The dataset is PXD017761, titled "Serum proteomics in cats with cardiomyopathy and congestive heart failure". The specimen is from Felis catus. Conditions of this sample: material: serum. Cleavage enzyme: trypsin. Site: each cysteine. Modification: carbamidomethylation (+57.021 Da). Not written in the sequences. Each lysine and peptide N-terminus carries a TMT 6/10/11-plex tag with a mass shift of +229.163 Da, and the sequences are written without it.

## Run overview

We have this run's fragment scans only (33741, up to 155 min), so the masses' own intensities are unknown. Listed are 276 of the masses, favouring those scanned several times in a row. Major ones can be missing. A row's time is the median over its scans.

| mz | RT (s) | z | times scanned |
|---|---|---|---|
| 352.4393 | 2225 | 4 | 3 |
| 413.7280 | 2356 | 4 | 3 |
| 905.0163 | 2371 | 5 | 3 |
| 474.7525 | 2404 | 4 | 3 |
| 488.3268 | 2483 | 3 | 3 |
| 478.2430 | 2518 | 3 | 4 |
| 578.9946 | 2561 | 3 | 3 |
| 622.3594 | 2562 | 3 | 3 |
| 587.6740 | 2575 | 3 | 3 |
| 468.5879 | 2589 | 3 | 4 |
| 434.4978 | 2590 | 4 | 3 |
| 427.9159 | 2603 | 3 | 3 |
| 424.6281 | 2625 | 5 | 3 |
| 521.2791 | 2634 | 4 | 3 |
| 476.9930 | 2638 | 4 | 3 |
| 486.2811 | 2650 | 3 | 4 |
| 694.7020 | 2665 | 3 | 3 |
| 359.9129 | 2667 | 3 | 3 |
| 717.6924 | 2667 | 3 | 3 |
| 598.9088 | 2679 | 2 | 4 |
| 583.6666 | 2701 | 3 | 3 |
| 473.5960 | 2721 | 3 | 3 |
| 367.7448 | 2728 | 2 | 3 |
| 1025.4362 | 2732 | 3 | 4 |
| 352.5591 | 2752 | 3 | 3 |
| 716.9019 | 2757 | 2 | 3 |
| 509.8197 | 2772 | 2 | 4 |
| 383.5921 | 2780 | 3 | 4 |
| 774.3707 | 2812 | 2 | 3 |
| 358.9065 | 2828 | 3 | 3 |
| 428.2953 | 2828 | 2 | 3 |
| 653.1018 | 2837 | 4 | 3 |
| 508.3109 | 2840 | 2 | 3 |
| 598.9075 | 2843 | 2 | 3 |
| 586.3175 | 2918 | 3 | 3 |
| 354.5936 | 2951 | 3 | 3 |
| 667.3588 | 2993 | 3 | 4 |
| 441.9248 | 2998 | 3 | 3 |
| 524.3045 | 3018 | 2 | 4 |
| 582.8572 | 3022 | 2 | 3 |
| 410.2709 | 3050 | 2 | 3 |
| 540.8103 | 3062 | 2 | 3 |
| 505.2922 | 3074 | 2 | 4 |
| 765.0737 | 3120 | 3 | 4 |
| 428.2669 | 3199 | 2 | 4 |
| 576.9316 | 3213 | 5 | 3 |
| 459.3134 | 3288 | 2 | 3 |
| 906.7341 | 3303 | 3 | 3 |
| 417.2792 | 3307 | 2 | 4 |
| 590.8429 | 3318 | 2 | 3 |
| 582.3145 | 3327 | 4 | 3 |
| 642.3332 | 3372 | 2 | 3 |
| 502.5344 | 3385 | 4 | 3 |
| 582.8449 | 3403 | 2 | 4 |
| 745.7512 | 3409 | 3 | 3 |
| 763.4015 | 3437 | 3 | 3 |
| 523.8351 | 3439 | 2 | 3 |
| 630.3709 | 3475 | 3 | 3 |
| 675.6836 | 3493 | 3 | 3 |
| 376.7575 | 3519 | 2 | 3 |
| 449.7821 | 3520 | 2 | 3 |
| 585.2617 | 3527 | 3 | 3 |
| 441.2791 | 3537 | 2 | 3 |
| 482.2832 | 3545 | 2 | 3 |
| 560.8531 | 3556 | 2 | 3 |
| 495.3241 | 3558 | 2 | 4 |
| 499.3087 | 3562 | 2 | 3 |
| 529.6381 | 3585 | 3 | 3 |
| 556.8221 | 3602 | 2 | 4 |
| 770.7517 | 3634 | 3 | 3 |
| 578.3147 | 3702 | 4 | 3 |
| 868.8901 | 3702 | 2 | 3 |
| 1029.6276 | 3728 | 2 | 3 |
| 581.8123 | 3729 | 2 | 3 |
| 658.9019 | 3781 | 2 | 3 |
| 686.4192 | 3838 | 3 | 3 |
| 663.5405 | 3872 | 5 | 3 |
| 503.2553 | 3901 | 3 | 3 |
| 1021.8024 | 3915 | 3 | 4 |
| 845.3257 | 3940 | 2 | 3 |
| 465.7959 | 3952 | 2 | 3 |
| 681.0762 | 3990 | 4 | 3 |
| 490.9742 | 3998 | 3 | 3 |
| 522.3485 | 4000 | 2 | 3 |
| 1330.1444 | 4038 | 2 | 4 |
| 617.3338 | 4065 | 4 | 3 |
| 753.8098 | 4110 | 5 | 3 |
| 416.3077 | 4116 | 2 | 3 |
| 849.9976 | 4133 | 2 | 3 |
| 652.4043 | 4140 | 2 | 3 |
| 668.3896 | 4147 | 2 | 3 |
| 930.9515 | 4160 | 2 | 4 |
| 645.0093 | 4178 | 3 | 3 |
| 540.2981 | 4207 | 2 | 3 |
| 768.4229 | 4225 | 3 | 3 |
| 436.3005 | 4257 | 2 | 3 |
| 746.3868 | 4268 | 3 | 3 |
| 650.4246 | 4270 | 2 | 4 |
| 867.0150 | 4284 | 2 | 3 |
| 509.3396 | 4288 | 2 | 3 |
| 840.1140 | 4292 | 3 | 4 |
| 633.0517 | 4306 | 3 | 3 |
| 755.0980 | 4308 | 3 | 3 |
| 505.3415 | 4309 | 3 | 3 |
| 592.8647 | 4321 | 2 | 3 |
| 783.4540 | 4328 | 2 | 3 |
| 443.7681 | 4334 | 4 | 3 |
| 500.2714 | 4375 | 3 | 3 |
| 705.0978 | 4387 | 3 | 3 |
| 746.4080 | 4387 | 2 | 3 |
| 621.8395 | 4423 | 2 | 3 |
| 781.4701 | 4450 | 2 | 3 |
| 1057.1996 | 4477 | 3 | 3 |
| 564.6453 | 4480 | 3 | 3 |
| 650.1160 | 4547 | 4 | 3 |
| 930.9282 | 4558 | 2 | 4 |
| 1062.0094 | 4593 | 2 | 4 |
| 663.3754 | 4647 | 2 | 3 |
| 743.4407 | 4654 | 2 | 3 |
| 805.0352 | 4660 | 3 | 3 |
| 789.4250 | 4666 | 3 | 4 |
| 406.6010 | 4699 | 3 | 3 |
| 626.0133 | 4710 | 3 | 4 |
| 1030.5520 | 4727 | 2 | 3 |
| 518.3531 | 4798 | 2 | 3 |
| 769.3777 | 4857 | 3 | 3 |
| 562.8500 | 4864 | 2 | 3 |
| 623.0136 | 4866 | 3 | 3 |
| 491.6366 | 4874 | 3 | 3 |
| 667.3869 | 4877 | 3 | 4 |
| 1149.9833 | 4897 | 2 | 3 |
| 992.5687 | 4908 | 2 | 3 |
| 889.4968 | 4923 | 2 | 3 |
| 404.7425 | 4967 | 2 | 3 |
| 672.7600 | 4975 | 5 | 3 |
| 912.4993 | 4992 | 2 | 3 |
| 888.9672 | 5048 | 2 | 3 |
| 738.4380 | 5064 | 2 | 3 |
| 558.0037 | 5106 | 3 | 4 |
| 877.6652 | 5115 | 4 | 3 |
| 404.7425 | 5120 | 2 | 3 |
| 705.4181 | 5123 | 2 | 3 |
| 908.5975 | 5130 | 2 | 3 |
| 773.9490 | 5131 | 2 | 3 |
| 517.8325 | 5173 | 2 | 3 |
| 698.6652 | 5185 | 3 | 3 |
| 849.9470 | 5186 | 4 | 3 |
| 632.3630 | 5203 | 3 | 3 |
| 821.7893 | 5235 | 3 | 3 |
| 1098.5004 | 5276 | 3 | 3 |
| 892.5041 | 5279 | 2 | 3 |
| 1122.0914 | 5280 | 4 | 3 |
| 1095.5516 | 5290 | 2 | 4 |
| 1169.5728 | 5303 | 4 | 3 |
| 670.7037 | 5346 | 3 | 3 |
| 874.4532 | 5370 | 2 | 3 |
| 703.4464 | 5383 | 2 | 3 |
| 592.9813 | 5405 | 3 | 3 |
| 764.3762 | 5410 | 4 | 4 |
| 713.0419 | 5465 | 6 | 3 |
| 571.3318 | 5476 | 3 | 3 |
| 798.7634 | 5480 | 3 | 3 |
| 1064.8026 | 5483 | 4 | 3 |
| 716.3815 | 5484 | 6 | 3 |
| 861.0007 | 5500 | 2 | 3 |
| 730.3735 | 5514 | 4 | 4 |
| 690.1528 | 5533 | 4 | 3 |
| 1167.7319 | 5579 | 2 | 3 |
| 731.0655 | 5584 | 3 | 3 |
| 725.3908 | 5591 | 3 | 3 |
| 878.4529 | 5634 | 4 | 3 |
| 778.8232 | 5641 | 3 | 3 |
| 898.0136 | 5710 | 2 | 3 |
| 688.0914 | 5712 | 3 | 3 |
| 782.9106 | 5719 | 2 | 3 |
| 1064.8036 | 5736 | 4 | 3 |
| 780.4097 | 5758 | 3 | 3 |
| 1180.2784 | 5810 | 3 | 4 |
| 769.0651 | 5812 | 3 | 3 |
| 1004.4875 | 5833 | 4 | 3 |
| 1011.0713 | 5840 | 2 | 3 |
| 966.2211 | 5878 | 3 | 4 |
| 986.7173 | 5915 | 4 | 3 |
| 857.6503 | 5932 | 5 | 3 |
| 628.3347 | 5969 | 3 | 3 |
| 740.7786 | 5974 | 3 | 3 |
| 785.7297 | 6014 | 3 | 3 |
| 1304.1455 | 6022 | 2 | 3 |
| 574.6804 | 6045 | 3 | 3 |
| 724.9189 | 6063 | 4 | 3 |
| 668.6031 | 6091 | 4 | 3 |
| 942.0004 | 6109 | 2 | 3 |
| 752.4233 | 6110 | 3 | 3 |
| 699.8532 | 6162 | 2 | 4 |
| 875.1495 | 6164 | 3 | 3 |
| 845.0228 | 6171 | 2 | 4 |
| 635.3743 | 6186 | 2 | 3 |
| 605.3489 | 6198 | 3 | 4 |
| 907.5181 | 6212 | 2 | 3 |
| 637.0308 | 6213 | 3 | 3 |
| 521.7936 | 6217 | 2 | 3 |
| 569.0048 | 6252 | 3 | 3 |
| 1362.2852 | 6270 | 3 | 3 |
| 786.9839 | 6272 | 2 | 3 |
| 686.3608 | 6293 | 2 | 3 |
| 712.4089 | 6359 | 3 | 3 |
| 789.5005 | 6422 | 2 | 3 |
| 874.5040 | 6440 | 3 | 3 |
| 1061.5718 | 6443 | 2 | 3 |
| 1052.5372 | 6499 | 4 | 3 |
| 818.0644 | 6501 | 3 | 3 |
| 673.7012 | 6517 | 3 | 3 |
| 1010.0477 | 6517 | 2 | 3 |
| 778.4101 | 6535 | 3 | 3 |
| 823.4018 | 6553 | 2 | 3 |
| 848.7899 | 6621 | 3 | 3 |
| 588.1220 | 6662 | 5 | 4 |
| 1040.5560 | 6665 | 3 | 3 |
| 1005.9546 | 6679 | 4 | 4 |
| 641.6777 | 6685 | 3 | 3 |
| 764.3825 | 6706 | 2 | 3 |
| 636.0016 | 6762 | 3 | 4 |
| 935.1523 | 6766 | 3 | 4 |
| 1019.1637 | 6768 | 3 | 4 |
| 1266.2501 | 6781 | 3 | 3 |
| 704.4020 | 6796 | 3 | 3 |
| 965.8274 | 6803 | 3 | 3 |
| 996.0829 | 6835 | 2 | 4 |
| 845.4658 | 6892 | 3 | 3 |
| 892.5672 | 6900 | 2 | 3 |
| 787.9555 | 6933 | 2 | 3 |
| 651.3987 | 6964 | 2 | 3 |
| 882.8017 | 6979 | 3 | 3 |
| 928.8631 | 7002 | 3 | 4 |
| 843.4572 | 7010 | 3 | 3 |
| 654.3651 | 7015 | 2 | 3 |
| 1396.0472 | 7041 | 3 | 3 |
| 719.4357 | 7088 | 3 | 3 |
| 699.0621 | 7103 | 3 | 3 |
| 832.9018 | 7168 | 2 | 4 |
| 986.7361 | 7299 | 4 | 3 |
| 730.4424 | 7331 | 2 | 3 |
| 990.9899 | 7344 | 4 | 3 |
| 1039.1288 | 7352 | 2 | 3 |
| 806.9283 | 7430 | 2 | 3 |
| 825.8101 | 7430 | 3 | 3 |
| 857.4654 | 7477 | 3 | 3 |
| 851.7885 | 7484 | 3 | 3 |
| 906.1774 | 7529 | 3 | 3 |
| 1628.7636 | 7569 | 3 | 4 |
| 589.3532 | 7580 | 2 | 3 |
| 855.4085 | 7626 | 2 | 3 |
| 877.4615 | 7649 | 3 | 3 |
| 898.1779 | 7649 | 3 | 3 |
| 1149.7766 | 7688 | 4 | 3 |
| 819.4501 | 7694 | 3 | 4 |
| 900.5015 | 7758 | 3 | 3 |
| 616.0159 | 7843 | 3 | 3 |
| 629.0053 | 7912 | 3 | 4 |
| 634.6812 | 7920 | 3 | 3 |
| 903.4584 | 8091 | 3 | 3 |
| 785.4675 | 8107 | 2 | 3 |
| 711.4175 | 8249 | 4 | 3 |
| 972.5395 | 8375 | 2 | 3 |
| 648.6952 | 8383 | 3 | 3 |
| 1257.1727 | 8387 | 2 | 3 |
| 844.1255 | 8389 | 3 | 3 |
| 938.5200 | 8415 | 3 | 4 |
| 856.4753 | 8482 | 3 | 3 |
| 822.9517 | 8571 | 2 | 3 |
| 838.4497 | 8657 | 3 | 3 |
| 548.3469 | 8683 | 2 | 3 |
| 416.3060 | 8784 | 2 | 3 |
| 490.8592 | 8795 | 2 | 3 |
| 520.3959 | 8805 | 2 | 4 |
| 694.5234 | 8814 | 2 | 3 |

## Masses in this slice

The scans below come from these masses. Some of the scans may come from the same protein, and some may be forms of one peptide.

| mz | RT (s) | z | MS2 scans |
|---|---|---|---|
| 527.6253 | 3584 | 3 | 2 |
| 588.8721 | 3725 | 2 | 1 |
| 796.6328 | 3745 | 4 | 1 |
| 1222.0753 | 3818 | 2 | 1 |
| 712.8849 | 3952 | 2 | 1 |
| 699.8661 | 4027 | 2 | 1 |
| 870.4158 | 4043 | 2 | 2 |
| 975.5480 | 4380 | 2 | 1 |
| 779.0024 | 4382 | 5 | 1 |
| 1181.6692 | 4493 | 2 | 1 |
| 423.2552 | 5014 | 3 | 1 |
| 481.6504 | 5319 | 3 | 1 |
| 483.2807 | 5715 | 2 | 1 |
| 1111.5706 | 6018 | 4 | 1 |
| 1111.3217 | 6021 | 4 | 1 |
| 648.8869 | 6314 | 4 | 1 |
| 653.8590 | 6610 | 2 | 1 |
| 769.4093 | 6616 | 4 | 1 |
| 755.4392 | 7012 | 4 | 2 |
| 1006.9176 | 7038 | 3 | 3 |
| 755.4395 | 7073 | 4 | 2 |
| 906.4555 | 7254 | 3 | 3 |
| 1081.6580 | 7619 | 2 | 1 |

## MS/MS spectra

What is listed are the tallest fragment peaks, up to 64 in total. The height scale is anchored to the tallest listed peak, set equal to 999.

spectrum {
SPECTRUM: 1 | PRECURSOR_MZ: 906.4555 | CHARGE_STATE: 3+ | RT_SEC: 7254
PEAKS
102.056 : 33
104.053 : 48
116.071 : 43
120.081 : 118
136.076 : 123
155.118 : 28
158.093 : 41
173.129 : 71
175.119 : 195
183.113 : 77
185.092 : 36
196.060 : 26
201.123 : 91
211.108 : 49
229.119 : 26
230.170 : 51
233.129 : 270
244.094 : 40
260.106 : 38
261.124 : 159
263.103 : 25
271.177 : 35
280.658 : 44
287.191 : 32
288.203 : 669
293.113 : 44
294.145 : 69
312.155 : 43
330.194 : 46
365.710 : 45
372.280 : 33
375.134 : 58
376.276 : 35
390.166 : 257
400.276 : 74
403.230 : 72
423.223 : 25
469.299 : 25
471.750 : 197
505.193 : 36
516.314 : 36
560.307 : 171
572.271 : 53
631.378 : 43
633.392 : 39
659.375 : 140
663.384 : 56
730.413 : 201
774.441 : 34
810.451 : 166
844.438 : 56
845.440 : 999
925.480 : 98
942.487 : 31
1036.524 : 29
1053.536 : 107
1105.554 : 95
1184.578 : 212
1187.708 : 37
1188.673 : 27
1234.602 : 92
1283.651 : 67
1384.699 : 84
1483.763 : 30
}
Fragment ions: 175.119 y1 +R, 288.203 y2 +L, 403.230 y3 +D, 516.314 y4 +I, 663.384 y5 +F, 810.451 y6 +F, 925.480 y7 +D, 1053.536 y8 +Q, 1184.578 y9 +M, 1283.651 y10 +V, 1384.699 y11 +T, 1483.763 y12 +V, 287.191 b1 +G, 400.276 b2 +I, 560.307 b3 +C, 659.375 b4 +V, 730.413 b5 +A, 845.440 b6 +D, 942.487 b7 +P, 1105.554 b8 +Y, 1234.602 b9 +E, 158.093 y1-NH3, 271.177 y2-NH3, 372.280 a2, 631.378 a4, 173.129 internal VT-CO, 183.113 internal VT-H2O, 201.123 internal VT, 211.108 internal EV-H2O, 229.119 internal EV, 233.129 internal PY-CO, 244.094 internal QD, 260.106 internal CV, 261.124 internal PY, 263.103 internal DF, 293.113 internal YE, 375.134 internal MQD, 390.166 internal PYE, 505.193 internal DPYE, 102.056 imm. E, 104.053 imm. M, 120.081 imm. F, 136.076 imm. Y, 230.170 intact tag
Possible sequences:
  GICVADPYEVTVMQDFFIDLR	very strong
From: Complement C3 (C3, A0ABI8ASK7)

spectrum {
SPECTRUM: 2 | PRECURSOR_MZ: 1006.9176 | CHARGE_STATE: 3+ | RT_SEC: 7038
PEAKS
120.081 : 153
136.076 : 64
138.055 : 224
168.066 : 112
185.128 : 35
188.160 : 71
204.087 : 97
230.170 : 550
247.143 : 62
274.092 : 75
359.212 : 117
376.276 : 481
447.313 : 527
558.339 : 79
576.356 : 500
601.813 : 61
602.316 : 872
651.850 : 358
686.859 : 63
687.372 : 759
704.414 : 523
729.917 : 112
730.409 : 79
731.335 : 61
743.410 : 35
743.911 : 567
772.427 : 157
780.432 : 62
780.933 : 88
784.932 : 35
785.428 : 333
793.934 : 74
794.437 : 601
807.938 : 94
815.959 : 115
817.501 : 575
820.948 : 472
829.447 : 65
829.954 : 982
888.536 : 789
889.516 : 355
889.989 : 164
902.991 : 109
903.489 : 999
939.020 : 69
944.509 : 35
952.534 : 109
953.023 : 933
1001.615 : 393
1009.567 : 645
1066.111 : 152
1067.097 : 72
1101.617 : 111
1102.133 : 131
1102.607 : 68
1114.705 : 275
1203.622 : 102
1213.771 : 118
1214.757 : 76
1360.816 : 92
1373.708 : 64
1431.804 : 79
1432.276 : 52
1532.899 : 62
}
Fragment ions: 376.276 y1 +K, 447.313 y2 +A, 576.356 y3 +E, 704.414 y4 +Q, 817.501 y5 +L, 888.536 y6 +A, 1001.615 y7 +I, 1114.705 y8 +L, 1213.771 y9 +V, 359.212 b1 +E, 731.335 b4 +NEE, 1203.622 b6 +KD, 602.316 b6^2, 651.850 b7^2 +V, 687.372 b8^2 +A, 743.911 b9^2 +L, 794.437 b10^2 +T, 829.954 b11^2 +A, 903.489 b12^2 +F, 953.023 b13^2 +V, 1009.567 b14^2 +L, 1066.111 b15^2 +I, 1101.617 b16^2 +A, 558.339 y3-H2O, 785.428 b10-H2O^2, 820.948 b11-H2O^2, 944.509 b13-NH3^2, 185.128 internal AL, 247.143 internal FV, 120.081 imm. F, 230.170 intact tag
Possible sequences:
  ENEEKDVALTAFVLIALQEAK	very strong
From: Complement C3 (C3, A0ABI8ASK7)

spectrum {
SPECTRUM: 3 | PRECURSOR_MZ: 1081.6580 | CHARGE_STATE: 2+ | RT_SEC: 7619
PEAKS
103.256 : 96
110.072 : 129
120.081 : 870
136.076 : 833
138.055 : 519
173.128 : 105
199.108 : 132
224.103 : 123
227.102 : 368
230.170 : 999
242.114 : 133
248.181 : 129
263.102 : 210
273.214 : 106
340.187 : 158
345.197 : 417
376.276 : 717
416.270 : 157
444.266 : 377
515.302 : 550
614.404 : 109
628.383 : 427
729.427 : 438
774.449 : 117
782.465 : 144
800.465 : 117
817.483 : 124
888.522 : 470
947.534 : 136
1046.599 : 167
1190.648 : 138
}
Fragment ions: 376.276 y1 +K, 817.483 y5, 888.522 y6 +A, 345.197 b1 +D, 444.266 b2 +V, 515.302 b3 +A, 628.383 b4 +L, 729.427 b5 +T, 800.465 b6 +A, 947.534 b7 +F, 1046.599 b8 +V, 782.465 b6-H2O, 416.270 a2, 120.081 imm. F, 230.170 intact tag
Possible sequences:
  DVALTAFVLIALQEAK with an M+2 precursor	very strong
From: Complement C3 (C3, A0ABI8ASK7)

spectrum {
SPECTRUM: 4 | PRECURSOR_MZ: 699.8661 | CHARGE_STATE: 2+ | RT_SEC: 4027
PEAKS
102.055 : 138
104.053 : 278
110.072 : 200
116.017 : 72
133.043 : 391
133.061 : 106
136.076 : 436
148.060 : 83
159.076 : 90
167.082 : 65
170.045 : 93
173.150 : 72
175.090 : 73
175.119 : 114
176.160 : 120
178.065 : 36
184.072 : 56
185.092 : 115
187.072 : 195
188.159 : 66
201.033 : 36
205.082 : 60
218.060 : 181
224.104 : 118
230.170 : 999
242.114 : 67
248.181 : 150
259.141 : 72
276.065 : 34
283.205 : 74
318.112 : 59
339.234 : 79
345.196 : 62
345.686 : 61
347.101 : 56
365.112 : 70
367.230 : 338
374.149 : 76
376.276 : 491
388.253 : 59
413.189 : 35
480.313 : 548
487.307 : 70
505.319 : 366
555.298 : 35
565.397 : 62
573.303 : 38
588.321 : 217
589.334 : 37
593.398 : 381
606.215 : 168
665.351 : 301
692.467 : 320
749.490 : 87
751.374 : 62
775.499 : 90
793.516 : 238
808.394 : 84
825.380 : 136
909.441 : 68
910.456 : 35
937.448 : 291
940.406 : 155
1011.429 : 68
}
Fragment ions: 148.060 y1 +E, 205.082 y2 +G, 365.112 y3 +C, 606.215 y6 +PSG, 367.230 b1 +H, 480.313 b2 +L, 593.398 b3 +I, 692.467 b4 +V, 793.516 b5 +T, 187.072 y2-H2O, 347.101 y3-H2O, 775.499 b5-H2O, 388.253 b5-H2O^2, 339.234 a1, 224.104 internal PSG-H2O, 242.114 internal PSG, 102.055 imm. E, 110.072 imm. H, 133.043 imm. C(cam), 230.170 intact tag
Possible sequences:
  HLIVTPSGCGE	very strong
From: Complement C3 (C3, A0ABI8ASK7)

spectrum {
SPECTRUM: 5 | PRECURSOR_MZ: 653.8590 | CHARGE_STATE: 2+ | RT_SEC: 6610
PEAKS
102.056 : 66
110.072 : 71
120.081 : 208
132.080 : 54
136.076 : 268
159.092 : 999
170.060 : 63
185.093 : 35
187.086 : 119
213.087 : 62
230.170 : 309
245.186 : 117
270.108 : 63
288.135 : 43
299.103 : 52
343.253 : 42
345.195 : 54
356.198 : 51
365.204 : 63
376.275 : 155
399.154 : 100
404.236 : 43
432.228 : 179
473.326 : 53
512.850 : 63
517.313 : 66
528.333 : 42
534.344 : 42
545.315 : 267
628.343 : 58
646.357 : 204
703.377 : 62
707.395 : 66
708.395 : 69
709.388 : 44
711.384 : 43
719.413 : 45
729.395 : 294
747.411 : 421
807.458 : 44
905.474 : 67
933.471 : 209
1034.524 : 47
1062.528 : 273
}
Fragment ions: 245.186 y2 +IL, 345.195 b1 +D, 432.228 b2 +S, 545.315 b3 +I, 646.357 b4 +T, 747.411 b5 +T, 933.471 b6 +W, 1062.528 b7 +E, 628.343 b4-H2O, 729.395 b5-H2O, 404.236 a2, 517.313 a3, 719.413 a5, 288.135 internal TW, 102.056 imm. E, 159.092 imm. W, 230.170 intact tag
Possible sequences:
  DSITTWEIL	very strong
From: Complement C3 (C3, A0ABI8ASK7)

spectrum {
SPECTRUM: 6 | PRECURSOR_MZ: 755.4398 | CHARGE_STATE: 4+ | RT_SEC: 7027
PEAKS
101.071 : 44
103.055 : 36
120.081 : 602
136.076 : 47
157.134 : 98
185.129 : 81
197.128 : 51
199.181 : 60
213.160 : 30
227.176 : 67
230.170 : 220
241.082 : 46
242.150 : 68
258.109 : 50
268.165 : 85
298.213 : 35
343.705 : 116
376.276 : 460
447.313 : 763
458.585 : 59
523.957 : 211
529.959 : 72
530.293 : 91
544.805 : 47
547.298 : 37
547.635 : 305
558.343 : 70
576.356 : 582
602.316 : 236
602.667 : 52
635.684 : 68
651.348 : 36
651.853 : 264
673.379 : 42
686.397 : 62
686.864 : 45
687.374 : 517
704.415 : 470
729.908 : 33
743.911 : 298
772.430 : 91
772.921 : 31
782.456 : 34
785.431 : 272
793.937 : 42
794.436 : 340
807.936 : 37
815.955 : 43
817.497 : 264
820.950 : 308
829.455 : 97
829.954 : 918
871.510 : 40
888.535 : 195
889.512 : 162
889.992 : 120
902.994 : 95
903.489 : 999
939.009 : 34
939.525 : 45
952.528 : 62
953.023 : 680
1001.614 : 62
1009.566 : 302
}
The same neutral mass as scan 2, at another charge and at about the same time. The peaks in common include scan 2's b14^2, y1, y2, y3, y4, y5, y6 and y7.
Fragment ions: 376.276 y1 +K, 447.313 y2 +A, 576.356 y3 +E, 704.415 y4 +Q, 817.497 y5 +L, 888.535 y6 +A, 1001.614 y7 +I, 544.805 b5^2, 602.316 b6^2 +D, 651.853 b7^2 +V, 687.374 b8^2 +A, 743.911 b9^2 +L, 794.436 b10^2 +T, 829.954 b11^2 +A, 903.489 b12^2 +F, 953.023 b13^2 +V, 1009.566 b14^2 +L, 558.343 y3-H2O, 686.397 y4-H2O, 343.705 y4-H2O^2, 871.510 y6-NH3, 785.431 b10-H2O^2, 820.950 b11-H2O^2, 157.134 internal AL-CO, 185.129 internal AL, 199.181 internal LI-CO, 213.160 internal VL, 227.176 internal LI, 242.150 internal LQ, 258.109 internal QE, 298.213 internal LIA, 101.071 imm. Q, 120.081 imm. F, 230.170 intact tag
Possible sequences:
  ENEEKDVALTAFVLIALQEAK	very strong
From: Complement C3 (C3, A0ABI8ASK7)

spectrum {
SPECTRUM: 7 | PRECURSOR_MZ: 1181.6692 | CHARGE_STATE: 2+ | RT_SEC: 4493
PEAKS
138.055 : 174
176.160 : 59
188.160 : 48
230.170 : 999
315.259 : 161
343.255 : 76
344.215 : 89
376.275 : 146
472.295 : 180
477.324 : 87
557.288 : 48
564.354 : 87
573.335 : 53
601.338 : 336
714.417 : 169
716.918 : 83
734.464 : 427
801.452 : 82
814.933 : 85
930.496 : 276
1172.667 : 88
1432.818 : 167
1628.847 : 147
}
Fragment ions: 376.275 y1 +K, 477.324 y2 +T, 564.354 y3 +S, 734.464 y5 +GI, 1432.818 y9, 716.918 y9^2, 343.255 b1 +I, 472.295 b2 +E, 601.338 b3 +E, 714.417 b4 +L, 801.452 b5 +S, 930.496 b6 +E, 1628.847 b10, 814.933 b10^2, 315.259 a1, 573.335 a3, 1172.667 precursor-H2O^2, 230.170 intact tag
Possible sequences:
  IEELSEPEKDGISTK	very strong
From: Complement C3 (C3, A0ABI8ASK7)

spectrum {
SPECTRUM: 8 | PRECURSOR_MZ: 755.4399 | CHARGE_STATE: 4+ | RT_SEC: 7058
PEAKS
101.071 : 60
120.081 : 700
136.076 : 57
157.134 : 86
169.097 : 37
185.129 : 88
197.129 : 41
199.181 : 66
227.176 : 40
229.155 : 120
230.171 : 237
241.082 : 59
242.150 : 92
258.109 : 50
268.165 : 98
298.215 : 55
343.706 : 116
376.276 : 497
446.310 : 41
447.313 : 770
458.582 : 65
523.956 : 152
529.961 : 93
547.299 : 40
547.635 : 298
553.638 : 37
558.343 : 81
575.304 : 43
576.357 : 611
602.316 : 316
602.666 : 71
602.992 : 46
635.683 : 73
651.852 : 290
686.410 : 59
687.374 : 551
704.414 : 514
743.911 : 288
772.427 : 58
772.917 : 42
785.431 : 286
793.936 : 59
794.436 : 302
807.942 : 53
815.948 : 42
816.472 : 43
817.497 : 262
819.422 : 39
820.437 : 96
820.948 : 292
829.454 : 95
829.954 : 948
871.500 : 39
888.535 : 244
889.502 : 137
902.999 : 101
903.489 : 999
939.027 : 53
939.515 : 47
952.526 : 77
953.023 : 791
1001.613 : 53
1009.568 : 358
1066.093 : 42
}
The same precursor as scan 6. Recurring here: scan 6's b14^2, y1, y2, y3, y4, y5, y6 and y7.
Fragment ions: 376.276 y1 +K, 447.313 y2 +A, 576.357 y3 +E, 704.414 y4 +Q, 817.497 y5 +L, 888.535 y6 +A, 1001.613 y7 +I, 602.316 b6^2, 651.852 b7^2 +V, 687.374 b8^2 +A, 743.911 b9^2 +L, 794.436 b10^2 +T, 829.954 b11^2 +A, 903.489 b12^2 +F, 953.023 b13^2 +V, 1009.568 b14^2 +L, 558.343 y3-H2O, 686.410 y4-H2O, 343.706 y4-H2O^2, 785.431 b10-H2O^2, 820.948 b11-H2O^2, 157.134 internal AL-CO, 185.129 internal AL, 199.181 internal LI-CO, 227.176 internal LI, 242.150 internal LQ, 258.109 internal QE, 298.215 internal LIA, 101.071 imm. Q, 120.081 imm. F, 230.171 intact tag
Possible sequences:
  ENEEKDVALTAFVLIALQEAK	very strong
From: Complement C3 (C3, A0ABI8ASK7)

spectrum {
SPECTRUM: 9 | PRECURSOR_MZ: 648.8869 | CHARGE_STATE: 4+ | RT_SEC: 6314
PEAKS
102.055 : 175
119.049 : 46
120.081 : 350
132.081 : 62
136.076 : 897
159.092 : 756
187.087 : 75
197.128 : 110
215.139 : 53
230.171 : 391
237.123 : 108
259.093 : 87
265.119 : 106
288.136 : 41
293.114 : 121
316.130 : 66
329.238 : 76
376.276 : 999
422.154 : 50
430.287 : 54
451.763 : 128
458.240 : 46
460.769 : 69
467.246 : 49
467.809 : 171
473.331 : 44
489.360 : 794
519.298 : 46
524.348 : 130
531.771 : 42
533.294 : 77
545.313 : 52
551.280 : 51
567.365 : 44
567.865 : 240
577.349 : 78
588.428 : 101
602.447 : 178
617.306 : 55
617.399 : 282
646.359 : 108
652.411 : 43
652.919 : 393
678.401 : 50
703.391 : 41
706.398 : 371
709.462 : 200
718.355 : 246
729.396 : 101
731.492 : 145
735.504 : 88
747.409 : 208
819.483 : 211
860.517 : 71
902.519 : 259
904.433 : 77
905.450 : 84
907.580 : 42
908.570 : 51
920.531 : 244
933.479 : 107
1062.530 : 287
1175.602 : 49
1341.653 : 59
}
Against scan 5, this peptide measures about 1285.82 Da heavier. Recurring here: that scan's b3, b4, b5, b6 and b7.
Fragment ions: 376.276 y1 +K, 467.809 y4^2 +SNK, 524.348 y5^2 +L, 567.865 y6^2 +S, 617.399 y7^2 +V, 652.919 y8^2 +A, 709.462 y9^2 +L, 545.313 b3 +DSI, 646.359 b4 +T, 747.409 b5 +T, 933.479 b6 +W, 1062.530 b7 +E, 729.396 b5-H2O, 102.055 imm. E, 159.092 imm. W, 230.171 intact tag
Possible sequences:
  DSITTWEILAVSLSNKK	very strong
From: Complement C3 (C3, A0ABI8ASK7)
Likely interfering peptide: VTFELTYEELLK (3+), giving 430.287 b2, 489.360 y2, 602.447 y3, 706.398 b4, 819.483 b5, 920.531 b6

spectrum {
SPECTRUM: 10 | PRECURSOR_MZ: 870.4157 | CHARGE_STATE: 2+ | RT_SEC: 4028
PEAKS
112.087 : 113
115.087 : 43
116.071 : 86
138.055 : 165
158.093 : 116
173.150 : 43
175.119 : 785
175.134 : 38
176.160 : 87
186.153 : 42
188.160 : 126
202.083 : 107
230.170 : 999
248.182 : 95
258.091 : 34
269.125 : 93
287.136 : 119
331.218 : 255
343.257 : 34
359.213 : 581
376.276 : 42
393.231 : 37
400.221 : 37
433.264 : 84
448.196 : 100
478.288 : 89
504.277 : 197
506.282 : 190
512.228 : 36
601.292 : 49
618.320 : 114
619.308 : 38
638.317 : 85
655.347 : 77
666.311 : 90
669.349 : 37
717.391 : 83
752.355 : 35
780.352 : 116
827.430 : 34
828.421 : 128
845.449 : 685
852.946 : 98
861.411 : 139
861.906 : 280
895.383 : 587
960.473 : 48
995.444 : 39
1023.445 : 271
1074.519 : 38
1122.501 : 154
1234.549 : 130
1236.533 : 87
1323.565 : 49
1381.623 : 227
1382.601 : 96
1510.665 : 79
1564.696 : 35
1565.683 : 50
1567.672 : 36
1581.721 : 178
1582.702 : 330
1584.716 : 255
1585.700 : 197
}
Fragment ions: 175.119 y1 +R, 504.277 y4 +SLE, 618.320 y5 +N, 717.391 y6 +V, 845.449 y7 +Q, 960.473 y8 +D, 1074.519 y9 +N, 1234.549 y10 +C, 1381.623 y11 +F, 359.213 b1 +E, 506.282 b2 +F, 666.311 b3 +C, 780.352 b4 +N, 895.383 b5 +D, 1023.445 b6 +Q, 1122.501 b7 +V, 158.093 y1-NH3, 287.136 y2-NH3, 400.221 y3-NH3, 601.292 y5-NH3, 827.430 y7-H2O, 828.421 y7-NH3, 331.218 a1, 478.288 a2, 638.317 a3, 752.355 a4, 995.444 a6, 861.411 precursor-H2O^2, 861.906 precursor-NH3^2, 202.083 internal NS, 112.087 imm. R-NH3, 230.170 intact tag
Possible sequences:
  EFCNDQVNSLER	very strong
From: Complement C3 (C3, A0ABI8ASK7)

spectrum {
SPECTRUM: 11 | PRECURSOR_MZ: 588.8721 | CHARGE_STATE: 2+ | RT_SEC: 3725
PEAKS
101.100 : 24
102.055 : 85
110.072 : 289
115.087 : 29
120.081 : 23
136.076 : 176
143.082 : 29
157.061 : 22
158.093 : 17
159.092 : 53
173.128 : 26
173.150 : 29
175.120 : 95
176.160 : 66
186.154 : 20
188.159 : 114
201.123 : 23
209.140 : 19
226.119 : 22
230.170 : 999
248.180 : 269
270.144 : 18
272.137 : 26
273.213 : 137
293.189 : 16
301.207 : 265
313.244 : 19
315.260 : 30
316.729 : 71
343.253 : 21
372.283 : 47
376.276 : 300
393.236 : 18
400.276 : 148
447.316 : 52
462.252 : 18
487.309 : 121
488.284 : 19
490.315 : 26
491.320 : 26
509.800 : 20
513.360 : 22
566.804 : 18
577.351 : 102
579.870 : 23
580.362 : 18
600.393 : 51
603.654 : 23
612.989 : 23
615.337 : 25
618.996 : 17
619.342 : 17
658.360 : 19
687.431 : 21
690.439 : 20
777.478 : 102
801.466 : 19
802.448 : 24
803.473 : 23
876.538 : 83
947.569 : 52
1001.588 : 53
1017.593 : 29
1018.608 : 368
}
Fragment ions: 376.276 y1 +K, 490.315 y2 +N, 577.351 y3 +S, 690.439 y4 +L, 876.538 y6 +VS, 301.207 b1 +A, 400.276 b2 +V, 487.309 b3 +S, 600.393 b4 +L, 687.431 b5 +S, 801.466 b6 +N, 273.213 a1, 372.283 a2, 579.870 precursor-H2O^2, 580.362 precursor-NH3^2, 230.170 intact tag
Possible sequences:
  AVSLSNK	very strong
From: Complement C3 (C3, A0ABI8ASK7)

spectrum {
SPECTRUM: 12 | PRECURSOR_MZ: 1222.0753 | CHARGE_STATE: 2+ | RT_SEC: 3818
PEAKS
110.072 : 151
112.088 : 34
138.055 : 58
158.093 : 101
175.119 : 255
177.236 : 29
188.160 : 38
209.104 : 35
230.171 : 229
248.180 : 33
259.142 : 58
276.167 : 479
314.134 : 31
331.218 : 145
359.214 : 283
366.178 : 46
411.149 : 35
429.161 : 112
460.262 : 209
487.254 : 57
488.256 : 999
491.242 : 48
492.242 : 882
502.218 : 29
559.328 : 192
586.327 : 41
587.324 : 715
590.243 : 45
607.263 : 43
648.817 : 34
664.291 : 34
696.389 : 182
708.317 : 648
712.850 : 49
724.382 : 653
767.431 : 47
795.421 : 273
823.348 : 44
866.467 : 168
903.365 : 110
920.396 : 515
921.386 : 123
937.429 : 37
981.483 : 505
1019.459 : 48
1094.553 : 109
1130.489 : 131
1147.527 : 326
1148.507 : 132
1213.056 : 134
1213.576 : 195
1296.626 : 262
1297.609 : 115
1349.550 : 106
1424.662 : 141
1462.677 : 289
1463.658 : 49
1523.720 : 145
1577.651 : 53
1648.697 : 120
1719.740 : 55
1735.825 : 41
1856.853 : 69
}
Fragment ions: 175.119 y1 +R, 276.167 y2 +T, 492.242 y4 +SE, 607.263 y5 +D, 708.317 y6 +T, 823.348 y7 +D, 920.396 y8 +P, 1019.459 y9 +V, 1147.527 y10 +Q, 1462.677 y13 +LSD, 1648.697 y15 +AD, 1719.740 y16 +A, 1856.853 y17 +H, 359.214 b1 +E, 488.256 b2 +E, 587.324 b3 +V, 724.382 b4 +H, 795.421 b5 +A, 866.467 b6 +A, 981.483 b7 +D, 1094.553 b8 +L, 1296.626 b10 +SD, 648.817 b10^2, 1424.662 b11 +Q, 712.850 b11^2, 1735.825 b14 +VPD, 158.093 y1-NH3, 259.142 y2-NH3, 590.243 y5-NH3, 903.365 y8-NH3, 1130.489 y10-NH3, 331.218 a1, 460.262 a2, 559.328 a3, 696.389 a4, 1213.056 precursor-H2O^2, 1213.576 precursor-NH3^2, 209.104 internal HA, 314.134 internal PDT, 366.178 internal EVH, 429.161 internal PDTD, 110.072 imm. H, 112.088 imm. R-NH3, 230.171 intact tag
Possible sequences:
  EEVHAADLSDQVPDTDSETR	very strong
From: Complement C3 (C3, A0ABI8ASK7)

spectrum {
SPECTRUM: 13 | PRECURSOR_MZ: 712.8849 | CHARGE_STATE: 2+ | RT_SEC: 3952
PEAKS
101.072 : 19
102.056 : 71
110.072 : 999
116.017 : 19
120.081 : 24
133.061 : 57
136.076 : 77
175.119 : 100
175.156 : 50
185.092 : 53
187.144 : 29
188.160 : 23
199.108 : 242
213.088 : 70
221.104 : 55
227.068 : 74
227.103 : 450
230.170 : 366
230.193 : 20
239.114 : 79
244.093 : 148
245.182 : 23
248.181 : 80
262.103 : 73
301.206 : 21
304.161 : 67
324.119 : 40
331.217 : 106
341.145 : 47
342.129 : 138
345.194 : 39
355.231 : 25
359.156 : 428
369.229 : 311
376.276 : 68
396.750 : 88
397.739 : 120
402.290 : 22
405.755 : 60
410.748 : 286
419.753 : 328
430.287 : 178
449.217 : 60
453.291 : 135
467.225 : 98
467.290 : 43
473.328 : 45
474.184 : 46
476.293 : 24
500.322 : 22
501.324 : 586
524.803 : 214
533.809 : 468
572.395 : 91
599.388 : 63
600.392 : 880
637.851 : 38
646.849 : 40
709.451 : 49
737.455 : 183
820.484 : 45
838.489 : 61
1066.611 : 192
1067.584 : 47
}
Fragment ions: 133.061 y1 +N, 262.103 y2 +E, 359.156 y3 +P, 474.184 y4 +D, 331.217 b1 +T, 430.287 b2 +V, 501.324 b3 +A, 600.392 b4 +V, 737.455 b5 +H, 369.229 b5^2, 419.753 b6^2 +T, 476.293 b7^2 +L, 1066.611 b8 +D, 533.809 b8^2, 244.093 y2-H2O, 341.145 y3-H2O, 342.129 y3-NH3, 820.484 b6-H2O, 410.748 b6-H2O^2, 467.290 b7-H2O^2, 524.803 b8-H2O^2, 637.851 b10-H2O^2, 402.290 a2, 473.328 a3, 572.395 a4, 185.092 internal DP-CO, 199.108 internal PE-CO, 213.088 internal DP, 221.104 internal HT-H2O, 227.103 internal PE, 239.114 internal HT, 467.225 internal HTLD, 102.056 imm. E, 110.072 imm. H, 230.170 intact tag
Possible sequences:
  TVAVHTLDPEN	very strong
From: Complement C3 (C3, A0ABI8ASK7)

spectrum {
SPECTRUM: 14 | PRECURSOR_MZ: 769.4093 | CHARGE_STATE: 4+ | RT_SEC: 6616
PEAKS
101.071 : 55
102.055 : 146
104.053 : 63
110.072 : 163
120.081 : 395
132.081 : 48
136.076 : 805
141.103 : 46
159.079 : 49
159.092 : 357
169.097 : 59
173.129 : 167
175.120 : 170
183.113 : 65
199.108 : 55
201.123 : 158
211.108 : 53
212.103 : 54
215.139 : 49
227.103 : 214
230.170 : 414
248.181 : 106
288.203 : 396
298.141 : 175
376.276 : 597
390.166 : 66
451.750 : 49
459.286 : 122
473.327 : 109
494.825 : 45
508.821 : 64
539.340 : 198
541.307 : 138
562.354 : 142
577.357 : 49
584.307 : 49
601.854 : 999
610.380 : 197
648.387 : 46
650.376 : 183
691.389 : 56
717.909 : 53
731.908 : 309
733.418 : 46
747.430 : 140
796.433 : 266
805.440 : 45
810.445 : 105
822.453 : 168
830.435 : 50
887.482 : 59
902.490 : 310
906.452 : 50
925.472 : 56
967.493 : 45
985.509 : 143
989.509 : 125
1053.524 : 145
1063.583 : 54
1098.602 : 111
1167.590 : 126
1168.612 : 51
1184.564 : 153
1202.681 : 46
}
Against scan 1, this peptide measures about 357.26 Da heavier. The peaks in common include that scan's y1, y2, y6, y7, y8 and y9. Shifted by that mass: scan 1's b6 to 1202.681 (b7 here).
Fragment ions: 175.120 y1 +R, 288.203 y2 +L, 810.445 y6, 925.472 y7 +D, 1053.524 y8 +Q, 1184.564 y9 +M, 459.286 b4^2, 508.821 b5^2 +V, 1202.681 b7 +AD, 601.854 b7^2, 650.376 b8^2 +P, 731.908 b9^2 +Y, 796.433 b10^2 +E, 887.482 b12-H2O^2, 173.129 internal VT-CO, 183.113 internal VT-H2O, 201.123 internal VT, 390.166 internal PYE, 101.071 imm. Q, 102.055 imm. E, 104.053 imm. M, 120.081 imm. F, 136.076 imm. Y, 230.170 intact tag
Possible sequences:
  KGICVADPYEVTVMQDFFIDLR	very strong
From: Complement C3 (C3, A0ABI8ASK7)

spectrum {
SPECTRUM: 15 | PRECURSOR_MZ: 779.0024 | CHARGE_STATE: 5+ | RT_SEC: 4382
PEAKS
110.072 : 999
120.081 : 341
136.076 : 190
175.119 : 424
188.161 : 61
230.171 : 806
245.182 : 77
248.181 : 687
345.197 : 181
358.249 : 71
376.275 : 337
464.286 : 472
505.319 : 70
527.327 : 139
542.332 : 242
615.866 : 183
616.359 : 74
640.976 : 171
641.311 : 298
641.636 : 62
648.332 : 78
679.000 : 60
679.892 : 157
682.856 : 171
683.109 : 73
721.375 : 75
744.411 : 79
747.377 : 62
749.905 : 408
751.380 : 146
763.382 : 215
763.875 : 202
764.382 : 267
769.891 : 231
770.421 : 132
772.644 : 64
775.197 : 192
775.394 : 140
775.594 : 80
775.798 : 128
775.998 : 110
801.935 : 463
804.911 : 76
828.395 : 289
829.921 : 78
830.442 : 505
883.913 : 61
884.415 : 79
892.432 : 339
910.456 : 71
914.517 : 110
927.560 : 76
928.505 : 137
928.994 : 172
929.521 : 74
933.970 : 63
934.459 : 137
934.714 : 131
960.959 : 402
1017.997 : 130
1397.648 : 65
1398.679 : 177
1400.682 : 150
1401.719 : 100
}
Fragment ions: 376.275 y1 +K, 505.319 y2 +E, 763.875 y11^2, 828.395 y12^2 +E, 892.432 y13^2 +Q, 960.959 y14^2 +H, 640.976 y14^3, 358.249 b2^2 +QK, 927.560 b4 +PD, 464.286 b4^2, 542.332 b6^2 +GV, 615.866 b7^2 +F, 679.892 b8^2 +Q, 744.411 b9^2 +E, 801.935 b10^2 +D, 830.442 b11^2 +G, 928.505 b13^2 +PV, 616.359 y3-H2O, 883.913 y13-NH3^2, 775.197 precursor-NH3^5, 110.072 imm. H, 120.081 imm. F, 230.171 intact tag, 641.311 y14^3 13C, 764.382 y11^2 13C, 775.394 precursor-NH3^5 13C, 775.594 precursor-NH3^5 13C2, 775.798 precursor-NH3^5 13C3, 884.415 y13-NH3^2 13C
Possible sequences:
  QKPDGVFQEDGPVIHQEMTGGFRENEEK with an M+2 precursor	strong
From: Complement C3 (C3, A0ABI8ASK7)

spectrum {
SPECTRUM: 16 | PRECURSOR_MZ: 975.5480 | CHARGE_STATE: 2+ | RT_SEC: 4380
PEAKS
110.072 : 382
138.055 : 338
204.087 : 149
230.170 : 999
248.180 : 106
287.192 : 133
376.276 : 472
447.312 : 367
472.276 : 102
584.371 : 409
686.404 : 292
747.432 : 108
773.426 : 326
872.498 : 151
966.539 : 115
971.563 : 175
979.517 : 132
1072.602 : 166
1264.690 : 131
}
Fragment ions: 376.276 y1 +K, 447.312 y2 +A, 584.371 y3 +H, 747.432 y4 +Y, 979.517 y6 +TM, 1264.690 y9 +SVV, 287.192 b1 +G, 472.276 b3 +QG, 686.404 b5 +TL, 773.426 b6 +S, 872.498 b7 +V, 971.563 b8 +V, 1072.602 b9 +T, 966.539 precursor-H2O^2, 110.072 imm. H, 230.170 intact tag
Possible sequences:
  GQGTLSVVTMYHAK	very strong
From: Complement C3 (C3, A0ABI8ASK7)

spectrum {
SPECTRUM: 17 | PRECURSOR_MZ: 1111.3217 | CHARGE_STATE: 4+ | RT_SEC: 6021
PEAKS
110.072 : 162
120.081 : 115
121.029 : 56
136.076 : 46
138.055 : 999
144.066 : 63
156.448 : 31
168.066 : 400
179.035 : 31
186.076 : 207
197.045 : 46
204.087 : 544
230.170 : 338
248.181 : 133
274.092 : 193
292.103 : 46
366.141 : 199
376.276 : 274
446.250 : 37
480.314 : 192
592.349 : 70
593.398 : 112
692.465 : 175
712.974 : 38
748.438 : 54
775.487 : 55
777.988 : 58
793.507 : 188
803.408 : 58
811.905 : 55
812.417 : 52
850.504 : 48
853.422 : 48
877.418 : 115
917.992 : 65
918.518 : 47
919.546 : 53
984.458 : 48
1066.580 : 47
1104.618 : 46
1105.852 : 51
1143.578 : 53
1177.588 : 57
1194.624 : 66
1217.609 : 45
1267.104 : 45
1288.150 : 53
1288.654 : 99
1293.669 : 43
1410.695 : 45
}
Fragment ions: 376.276 y1 +K, 1177.588 y7, 853.422 y11^2, 1288.150 y20^2, 480.314 b2 +HL, 593.398 b3 +I, 692.465 b4 +V, 793.507 b5 +T, 811.905 b13^2, 877.418 b14^2 +M, 803.408 b13-NH3^2, 110.072 imm. H, 136.076 imm. Y, 230.170 intact tag, 1288.654 y20^2 13C
Possible sequences:
  HLIVTPSGCGEQNMIGMTPTVIAVHYLDQTEQWEK with an M+1 precursor	strong
From: Complement C3 (C3, A0ABI8ASK7)

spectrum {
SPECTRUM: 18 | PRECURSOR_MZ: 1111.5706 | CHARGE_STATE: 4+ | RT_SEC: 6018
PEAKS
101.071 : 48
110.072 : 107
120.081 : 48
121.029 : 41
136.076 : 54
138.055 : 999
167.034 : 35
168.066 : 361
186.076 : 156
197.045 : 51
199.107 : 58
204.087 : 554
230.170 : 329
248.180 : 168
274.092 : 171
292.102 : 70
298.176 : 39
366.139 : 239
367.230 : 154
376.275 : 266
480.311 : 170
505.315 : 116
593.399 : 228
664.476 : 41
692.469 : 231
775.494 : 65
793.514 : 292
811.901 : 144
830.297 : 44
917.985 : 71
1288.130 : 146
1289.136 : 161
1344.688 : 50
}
Fragment ions: 376.275 y1 +K, 505.315 y2 +E, 1344.688 y21^2, 367.230 b1 +H, 480.311 b2 +L, 593.399 b3 +I, 692.469 b4 +V, 793.514 b5 +T, 811.901 b13^2, 775.494 b5-H2O, 298.176 internal VTP, 101.071 imm. Q, 110.072 imm. H, 136.076 imm. Y, 230.170 intact tag
Possible sequences:
  HLIVTPSGCGEQNMIGMTPTVIAVHYLDQTEQWEK with an M+2 precursor	strong
From: Complement C3 (C3, A0ABI8ASK7)

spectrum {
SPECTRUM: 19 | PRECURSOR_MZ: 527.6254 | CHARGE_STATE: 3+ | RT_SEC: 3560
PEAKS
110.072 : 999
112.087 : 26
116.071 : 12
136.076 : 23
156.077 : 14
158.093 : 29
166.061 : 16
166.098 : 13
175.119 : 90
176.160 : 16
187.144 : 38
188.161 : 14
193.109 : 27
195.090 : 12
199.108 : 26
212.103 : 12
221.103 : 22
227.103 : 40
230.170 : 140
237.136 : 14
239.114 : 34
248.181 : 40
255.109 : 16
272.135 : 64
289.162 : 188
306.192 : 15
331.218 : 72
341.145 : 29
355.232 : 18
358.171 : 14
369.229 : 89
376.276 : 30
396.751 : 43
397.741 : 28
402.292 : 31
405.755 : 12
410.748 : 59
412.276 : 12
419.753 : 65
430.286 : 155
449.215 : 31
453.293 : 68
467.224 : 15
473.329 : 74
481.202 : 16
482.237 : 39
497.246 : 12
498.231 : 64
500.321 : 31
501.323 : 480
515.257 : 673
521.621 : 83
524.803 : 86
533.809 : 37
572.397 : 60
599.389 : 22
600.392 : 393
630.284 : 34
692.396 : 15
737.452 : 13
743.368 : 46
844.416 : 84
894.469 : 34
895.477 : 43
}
Against scan 13, this peptide measures about 156.10 Da heavier. Recurring here: scan 13's b1, b2, b3, b4, b5, b5^2, b6^2 and b8^2. Shifted by that mass: that scan's y1 to 289.162 (y2 here), y3 to 515.257 (y4 here), y4 to 630.284 (y5 here).
Fragment ions: 175.119 y1 +R, 289.162 y2 +N, 515.257 y4 +PE, 630.284 y5 +D, 743.368 y6 +L, 844.416 y7 +T, 331.218 b1 +T, 430.286 b2 +V, 501.323 b3 +A, 600.392 b4 +V, 737.452 b5 +H, 369.229 b5^2, 419.753 b6^2 +T, 533.809 b8^2 +LD, 158.093 y1-NH3, 272.135 y2-NH3, 497.246 y4-H2O, 498.231 y4-NH3, 482.237 y8-H2O^2, 412.276 b2-H2O, 410.748 b6-H2O^2, 524.803 b8-H2O^2, 402.292 a2, 473.329 a3, 572.397 a4, 521.621 precursor-H2O^3, 199.108 internal PE-CO, 221.103 internal HT-H2O, 227.103 internal PE, 237.136 internal VH, 239.114 internal HT, 341.145 internal PEN, 467.224 internal HTLD, 110.072 imm. H, 112.087 imm. R-NH3, 230.170 intact tag
Possible sequences:
  TVAVHTLDPENR	very strong
From: Complement C3 (C3, A0ABI8ASK7)

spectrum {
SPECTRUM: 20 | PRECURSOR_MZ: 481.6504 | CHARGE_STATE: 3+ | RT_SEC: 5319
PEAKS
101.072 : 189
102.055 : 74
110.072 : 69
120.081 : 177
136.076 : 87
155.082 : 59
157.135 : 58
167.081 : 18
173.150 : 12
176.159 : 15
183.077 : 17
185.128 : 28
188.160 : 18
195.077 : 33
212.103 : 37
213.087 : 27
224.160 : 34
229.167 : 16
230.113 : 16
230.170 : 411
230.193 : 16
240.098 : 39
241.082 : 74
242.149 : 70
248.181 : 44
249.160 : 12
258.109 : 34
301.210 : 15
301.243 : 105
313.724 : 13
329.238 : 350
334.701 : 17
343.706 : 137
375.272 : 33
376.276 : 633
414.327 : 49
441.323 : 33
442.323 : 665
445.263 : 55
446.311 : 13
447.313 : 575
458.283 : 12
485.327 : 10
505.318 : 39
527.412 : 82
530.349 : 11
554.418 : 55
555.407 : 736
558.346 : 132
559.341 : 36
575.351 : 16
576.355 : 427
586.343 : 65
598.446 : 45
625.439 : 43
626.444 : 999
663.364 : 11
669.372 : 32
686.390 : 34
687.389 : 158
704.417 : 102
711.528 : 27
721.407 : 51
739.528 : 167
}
Relative to scan 6, this peptide measures about 1575.80 Da lighter. Recurring here: that scan's y1, y2, y3 and y4.
Fragment ions: 376.276 y1 +K, 447.313 y2 +A, 224.160 y2^2, 576.355 y3 +E, 704.417 y4 +Q, 329.238 b1 +V, 442.323 b2 +L, 555.407 b3 +I, 626.444 b4 +A, 739.528 b5 +L, 558.346 y3-H2O, 687.389 y4-NH3, 343.706 y4-H2O^2, 301.243 a1, 414.327 a2, 527.412 a3, 598.446 a4, 157.135 internal IA-CO, 185.128 internal IA, 230.113 internal QE-CO, 240.098 internal QE-H2O, 242.149 internal LQ, 258.109 internal QE, 101.072 imm. Q, 102.055 imm. E, 230.170 intact tag
Possible sequences:
  VLIALQEAK	very strong
From: Complement C3 (C3, A0ABI8ASK7)

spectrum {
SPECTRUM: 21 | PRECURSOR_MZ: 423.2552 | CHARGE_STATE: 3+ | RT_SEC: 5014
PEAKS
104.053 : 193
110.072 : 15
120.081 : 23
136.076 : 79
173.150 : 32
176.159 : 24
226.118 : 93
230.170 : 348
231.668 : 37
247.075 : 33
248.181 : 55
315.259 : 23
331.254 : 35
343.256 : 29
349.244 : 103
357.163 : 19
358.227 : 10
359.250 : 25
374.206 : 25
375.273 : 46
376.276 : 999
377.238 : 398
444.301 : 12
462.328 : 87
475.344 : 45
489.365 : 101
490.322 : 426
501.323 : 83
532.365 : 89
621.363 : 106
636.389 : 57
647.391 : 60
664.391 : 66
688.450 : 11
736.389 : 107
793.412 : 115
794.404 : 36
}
Fragment ions: 376.276 y1 +K, 475.344 y2 +V, 532.365 y3 +G, 647.391 y4 +D, 377.238 b1 +F, 490.322 b2 +I, 621.363 b3 +M, 736.389 b4 +D, 793.412 b5 +G, 359.250 y1-NH3, 349.244 a1, 462.328 a2, 247.075 internal MD, 104.053 imm. M, 120.081 imm. F, 230.170 intact tag
Possible sequences:
  FIMDGVK	very strong
From: Complement C3 (C3, A0ABI8ASK7)

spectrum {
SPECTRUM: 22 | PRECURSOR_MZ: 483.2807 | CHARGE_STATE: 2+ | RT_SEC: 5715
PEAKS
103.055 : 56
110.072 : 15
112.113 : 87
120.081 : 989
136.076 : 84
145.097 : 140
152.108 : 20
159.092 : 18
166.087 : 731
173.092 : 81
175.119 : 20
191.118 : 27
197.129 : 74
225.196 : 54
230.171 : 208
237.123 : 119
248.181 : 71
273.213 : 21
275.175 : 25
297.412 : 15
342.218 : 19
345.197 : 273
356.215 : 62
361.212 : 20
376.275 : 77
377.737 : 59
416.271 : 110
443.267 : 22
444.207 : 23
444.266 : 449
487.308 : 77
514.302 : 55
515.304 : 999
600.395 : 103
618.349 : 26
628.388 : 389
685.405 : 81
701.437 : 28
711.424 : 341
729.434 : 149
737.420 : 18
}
Fragment ions: 166.087 y1 +F, 237.123 y2 +A, 345.197 b1 +D, 444.266 b2 +V, 515.304 b3 +A, 628.388 b4 +L, 729.434 b5 +T, 711.424 b5-H2O, 416.271 a2, 487.308 a3, 600.395 a4, 701.437 a5, 145.097 internal TA-CO, 173.092 internal TA, 120.081 imm. F, 230.171 intact tag
Possible sequences:
  DVALTAF	very strong
From: Complement C3 (C3, A0ABI8ASK7)

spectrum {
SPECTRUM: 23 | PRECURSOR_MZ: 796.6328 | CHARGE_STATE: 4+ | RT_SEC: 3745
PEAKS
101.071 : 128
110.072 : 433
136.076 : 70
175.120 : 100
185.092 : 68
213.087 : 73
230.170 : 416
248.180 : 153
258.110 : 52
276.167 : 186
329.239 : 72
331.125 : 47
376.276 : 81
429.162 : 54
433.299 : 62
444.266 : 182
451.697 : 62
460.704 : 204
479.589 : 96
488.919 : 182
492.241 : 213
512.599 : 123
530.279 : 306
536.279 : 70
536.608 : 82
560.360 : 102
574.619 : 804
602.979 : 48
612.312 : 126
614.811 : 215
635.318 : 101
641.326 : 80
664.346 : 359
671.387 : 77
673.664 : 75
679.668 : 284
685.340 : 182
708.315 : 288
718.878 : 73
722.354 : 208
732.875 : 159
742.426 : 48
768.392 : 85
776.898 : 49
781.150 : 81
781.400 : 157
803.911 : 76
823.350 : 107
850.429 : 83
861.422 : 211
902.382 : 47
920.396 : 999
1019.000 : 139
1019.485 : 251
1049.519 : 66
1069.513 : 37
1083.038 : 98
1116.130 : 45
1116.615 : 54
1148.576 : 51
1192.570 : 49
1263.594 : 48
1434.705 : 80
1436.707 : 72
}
Compared with scan 12, this peptide measures about 740.37 Da heavier. The peaks in common include that scan's y1, y2, y4, y6, y7 and y8. Shifted by that mass, divided by the ion's charge: scan 12's b10^2 to 1019.000 (b17^2 here), b11^2 to 1083.038 (b18^2 here).
Fragment ions: 175.120 y1 +R, 276.167 y2 +T, 492.241 y4 +SE, 708.315 y6 +TD, 823.350 y7 +D, 920.396 y8 +P, 460.704 y8^2, 530.279 b3 +GQN[+0.9840], 614.811 b9^2, 664.346 b10^2 +V, 732.875 b11^2 +H, 488.919 b11^3, 768.392 b12^2 +A, 512.599 b12^3, 803.911 b13^2 +A, 536.279 b13^3, 861.422 b14^2 +D, 574.619 b14^3, 612.312 b15^3 +L, 641.326 b16^3 +S, 1019.000 b17^2 +D, 679.668 b17^3, 1083.038 b18^2 +Q, 722.354 b18^3, 902.382 y8-H2O, 451.697 y8-H2O^2, 185.092 internal PD-CO, 213.087 internal PD, 258.110 internal AAD, 331.125 internal SDQ, 429.162 internal PDTD, 101.071 imm. Q, 110.072 imm. H, 230.170 intact tag, 536.608 b13^3 13C
Possible sequences:
  GQN[+0.9840]GVQREEVHAADLSDQVPDTDSETR	very strong
From: Complement C3 (C3, A0ABI8ASK7)

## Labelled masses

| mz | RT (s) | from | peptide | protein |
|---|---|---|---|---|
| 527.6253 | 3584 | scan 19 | TVAVHTLDPENR | Complement C3 (A0ABI8ASK7) |
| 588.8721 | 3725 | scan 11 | AVSLSNK | Complement C3 (A0ABI8ASK7) |
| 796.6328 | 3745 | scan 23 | GQN[+0.9840]GVQREEVHAADLSDQVPDTDSETR | Complement C3 (A0ABI8ASK7) |
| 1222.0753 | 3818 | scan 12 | EEVHAADLSDQVPDTDSETR | Complement C3 (A0ABI8ASK7) |
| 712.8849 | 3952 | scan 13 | TVAVHTLDPEN | Complement C3 (A0ABI8ASK7) |
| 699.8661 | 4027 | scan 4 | HLIVTPSGCGE | Complement C3 (A0ABI8ASK7) |
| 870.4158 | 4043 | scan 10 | EFCNDQVNSLER | Complement C3 (A0ABI8ASK7) |
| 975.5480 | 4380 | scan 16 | GQGTLSVVTMYHAK | Complement C3 (A0ABI8ASK7) |
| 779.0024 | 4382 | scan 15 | QKPDGVFQEDGPVIHQEMTGGFRENEEK with an M+2 precursor | Complement C3 (A0ABI8ASK7) |
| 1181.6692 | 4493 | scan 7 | IEELSEPEKDGISTK | Complement C3 (A0ABI8ASK7) |
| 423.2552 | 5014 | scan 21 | FIMDGVK | Complement C3 (A0ABI8ASK7) |
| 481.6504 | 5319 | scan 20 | VLIALQEAK | Complement C3 (A0ABI8ASK7) |
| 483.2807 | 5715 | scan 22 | DVALTAF | Complement C3 (A0ABI8ASK7) |
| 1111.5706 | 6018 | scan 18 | HLIVTPSGCGEQNMIGMTPTVIAVHYLDQTEQWEK with an M+2 precursor | Complement C3 (A0ABI8ASK7) |
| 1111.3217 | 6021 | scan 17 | HLIVTPSGCGEQNMIGMTPTVIAVHYLDQTEQWEK with an M+1 precursor | Complement C3 (A0ABI8ASK7) |
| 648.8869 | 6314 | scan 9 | DSITTWEILAVSLSNKK | Complement C3 (A0ABI8ASK7) |
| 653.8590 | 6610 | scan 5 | DSITTWEIL | Complement C3 (A0ABI8ASK7) |
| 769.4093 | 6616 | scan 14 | KGICVADPYEVTVMQDFFIDLR | Complement C3 (A0ABI8ASK7) |
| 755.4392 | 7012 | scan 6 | ENEEKDVALTAFVLIALQEAK | Complement C3 (A0ABI8ASK7) |
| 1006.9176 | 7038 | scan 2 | ENEEKDVALTAFVLIALQEAK | Complement C3 (A0ABI8ASK7) |
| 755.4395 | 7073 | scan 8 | ENEEKDVALTAFVLIALQEAK | Complement C3 (A0ABI8ASK7) |
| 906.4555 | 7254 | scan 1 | GICVADPYEVTVMQDFFIDLR | Complement C3 (A0ABI8ASK7) |
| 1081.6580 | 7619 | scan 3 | DVALTAFVLIALQEAK with an M+2 precursor | Complement C3 (A0ABI8ASK7) |

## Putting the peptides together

- Scans 1, 2, 3, 4, 5, 6, 7, 8, 9, 10, 11, 12, 13, 14, 15, 16, 17, 18, 19, 20, 21, 22 and 23: 20 peptides of Complement C3 (C3, A0ABI8ASK7). These scans cover residues 776-790, 798-835, 921-927, 942-980, 1003-1037, 1113-1168 and 1416-1429 of its 1741 residues.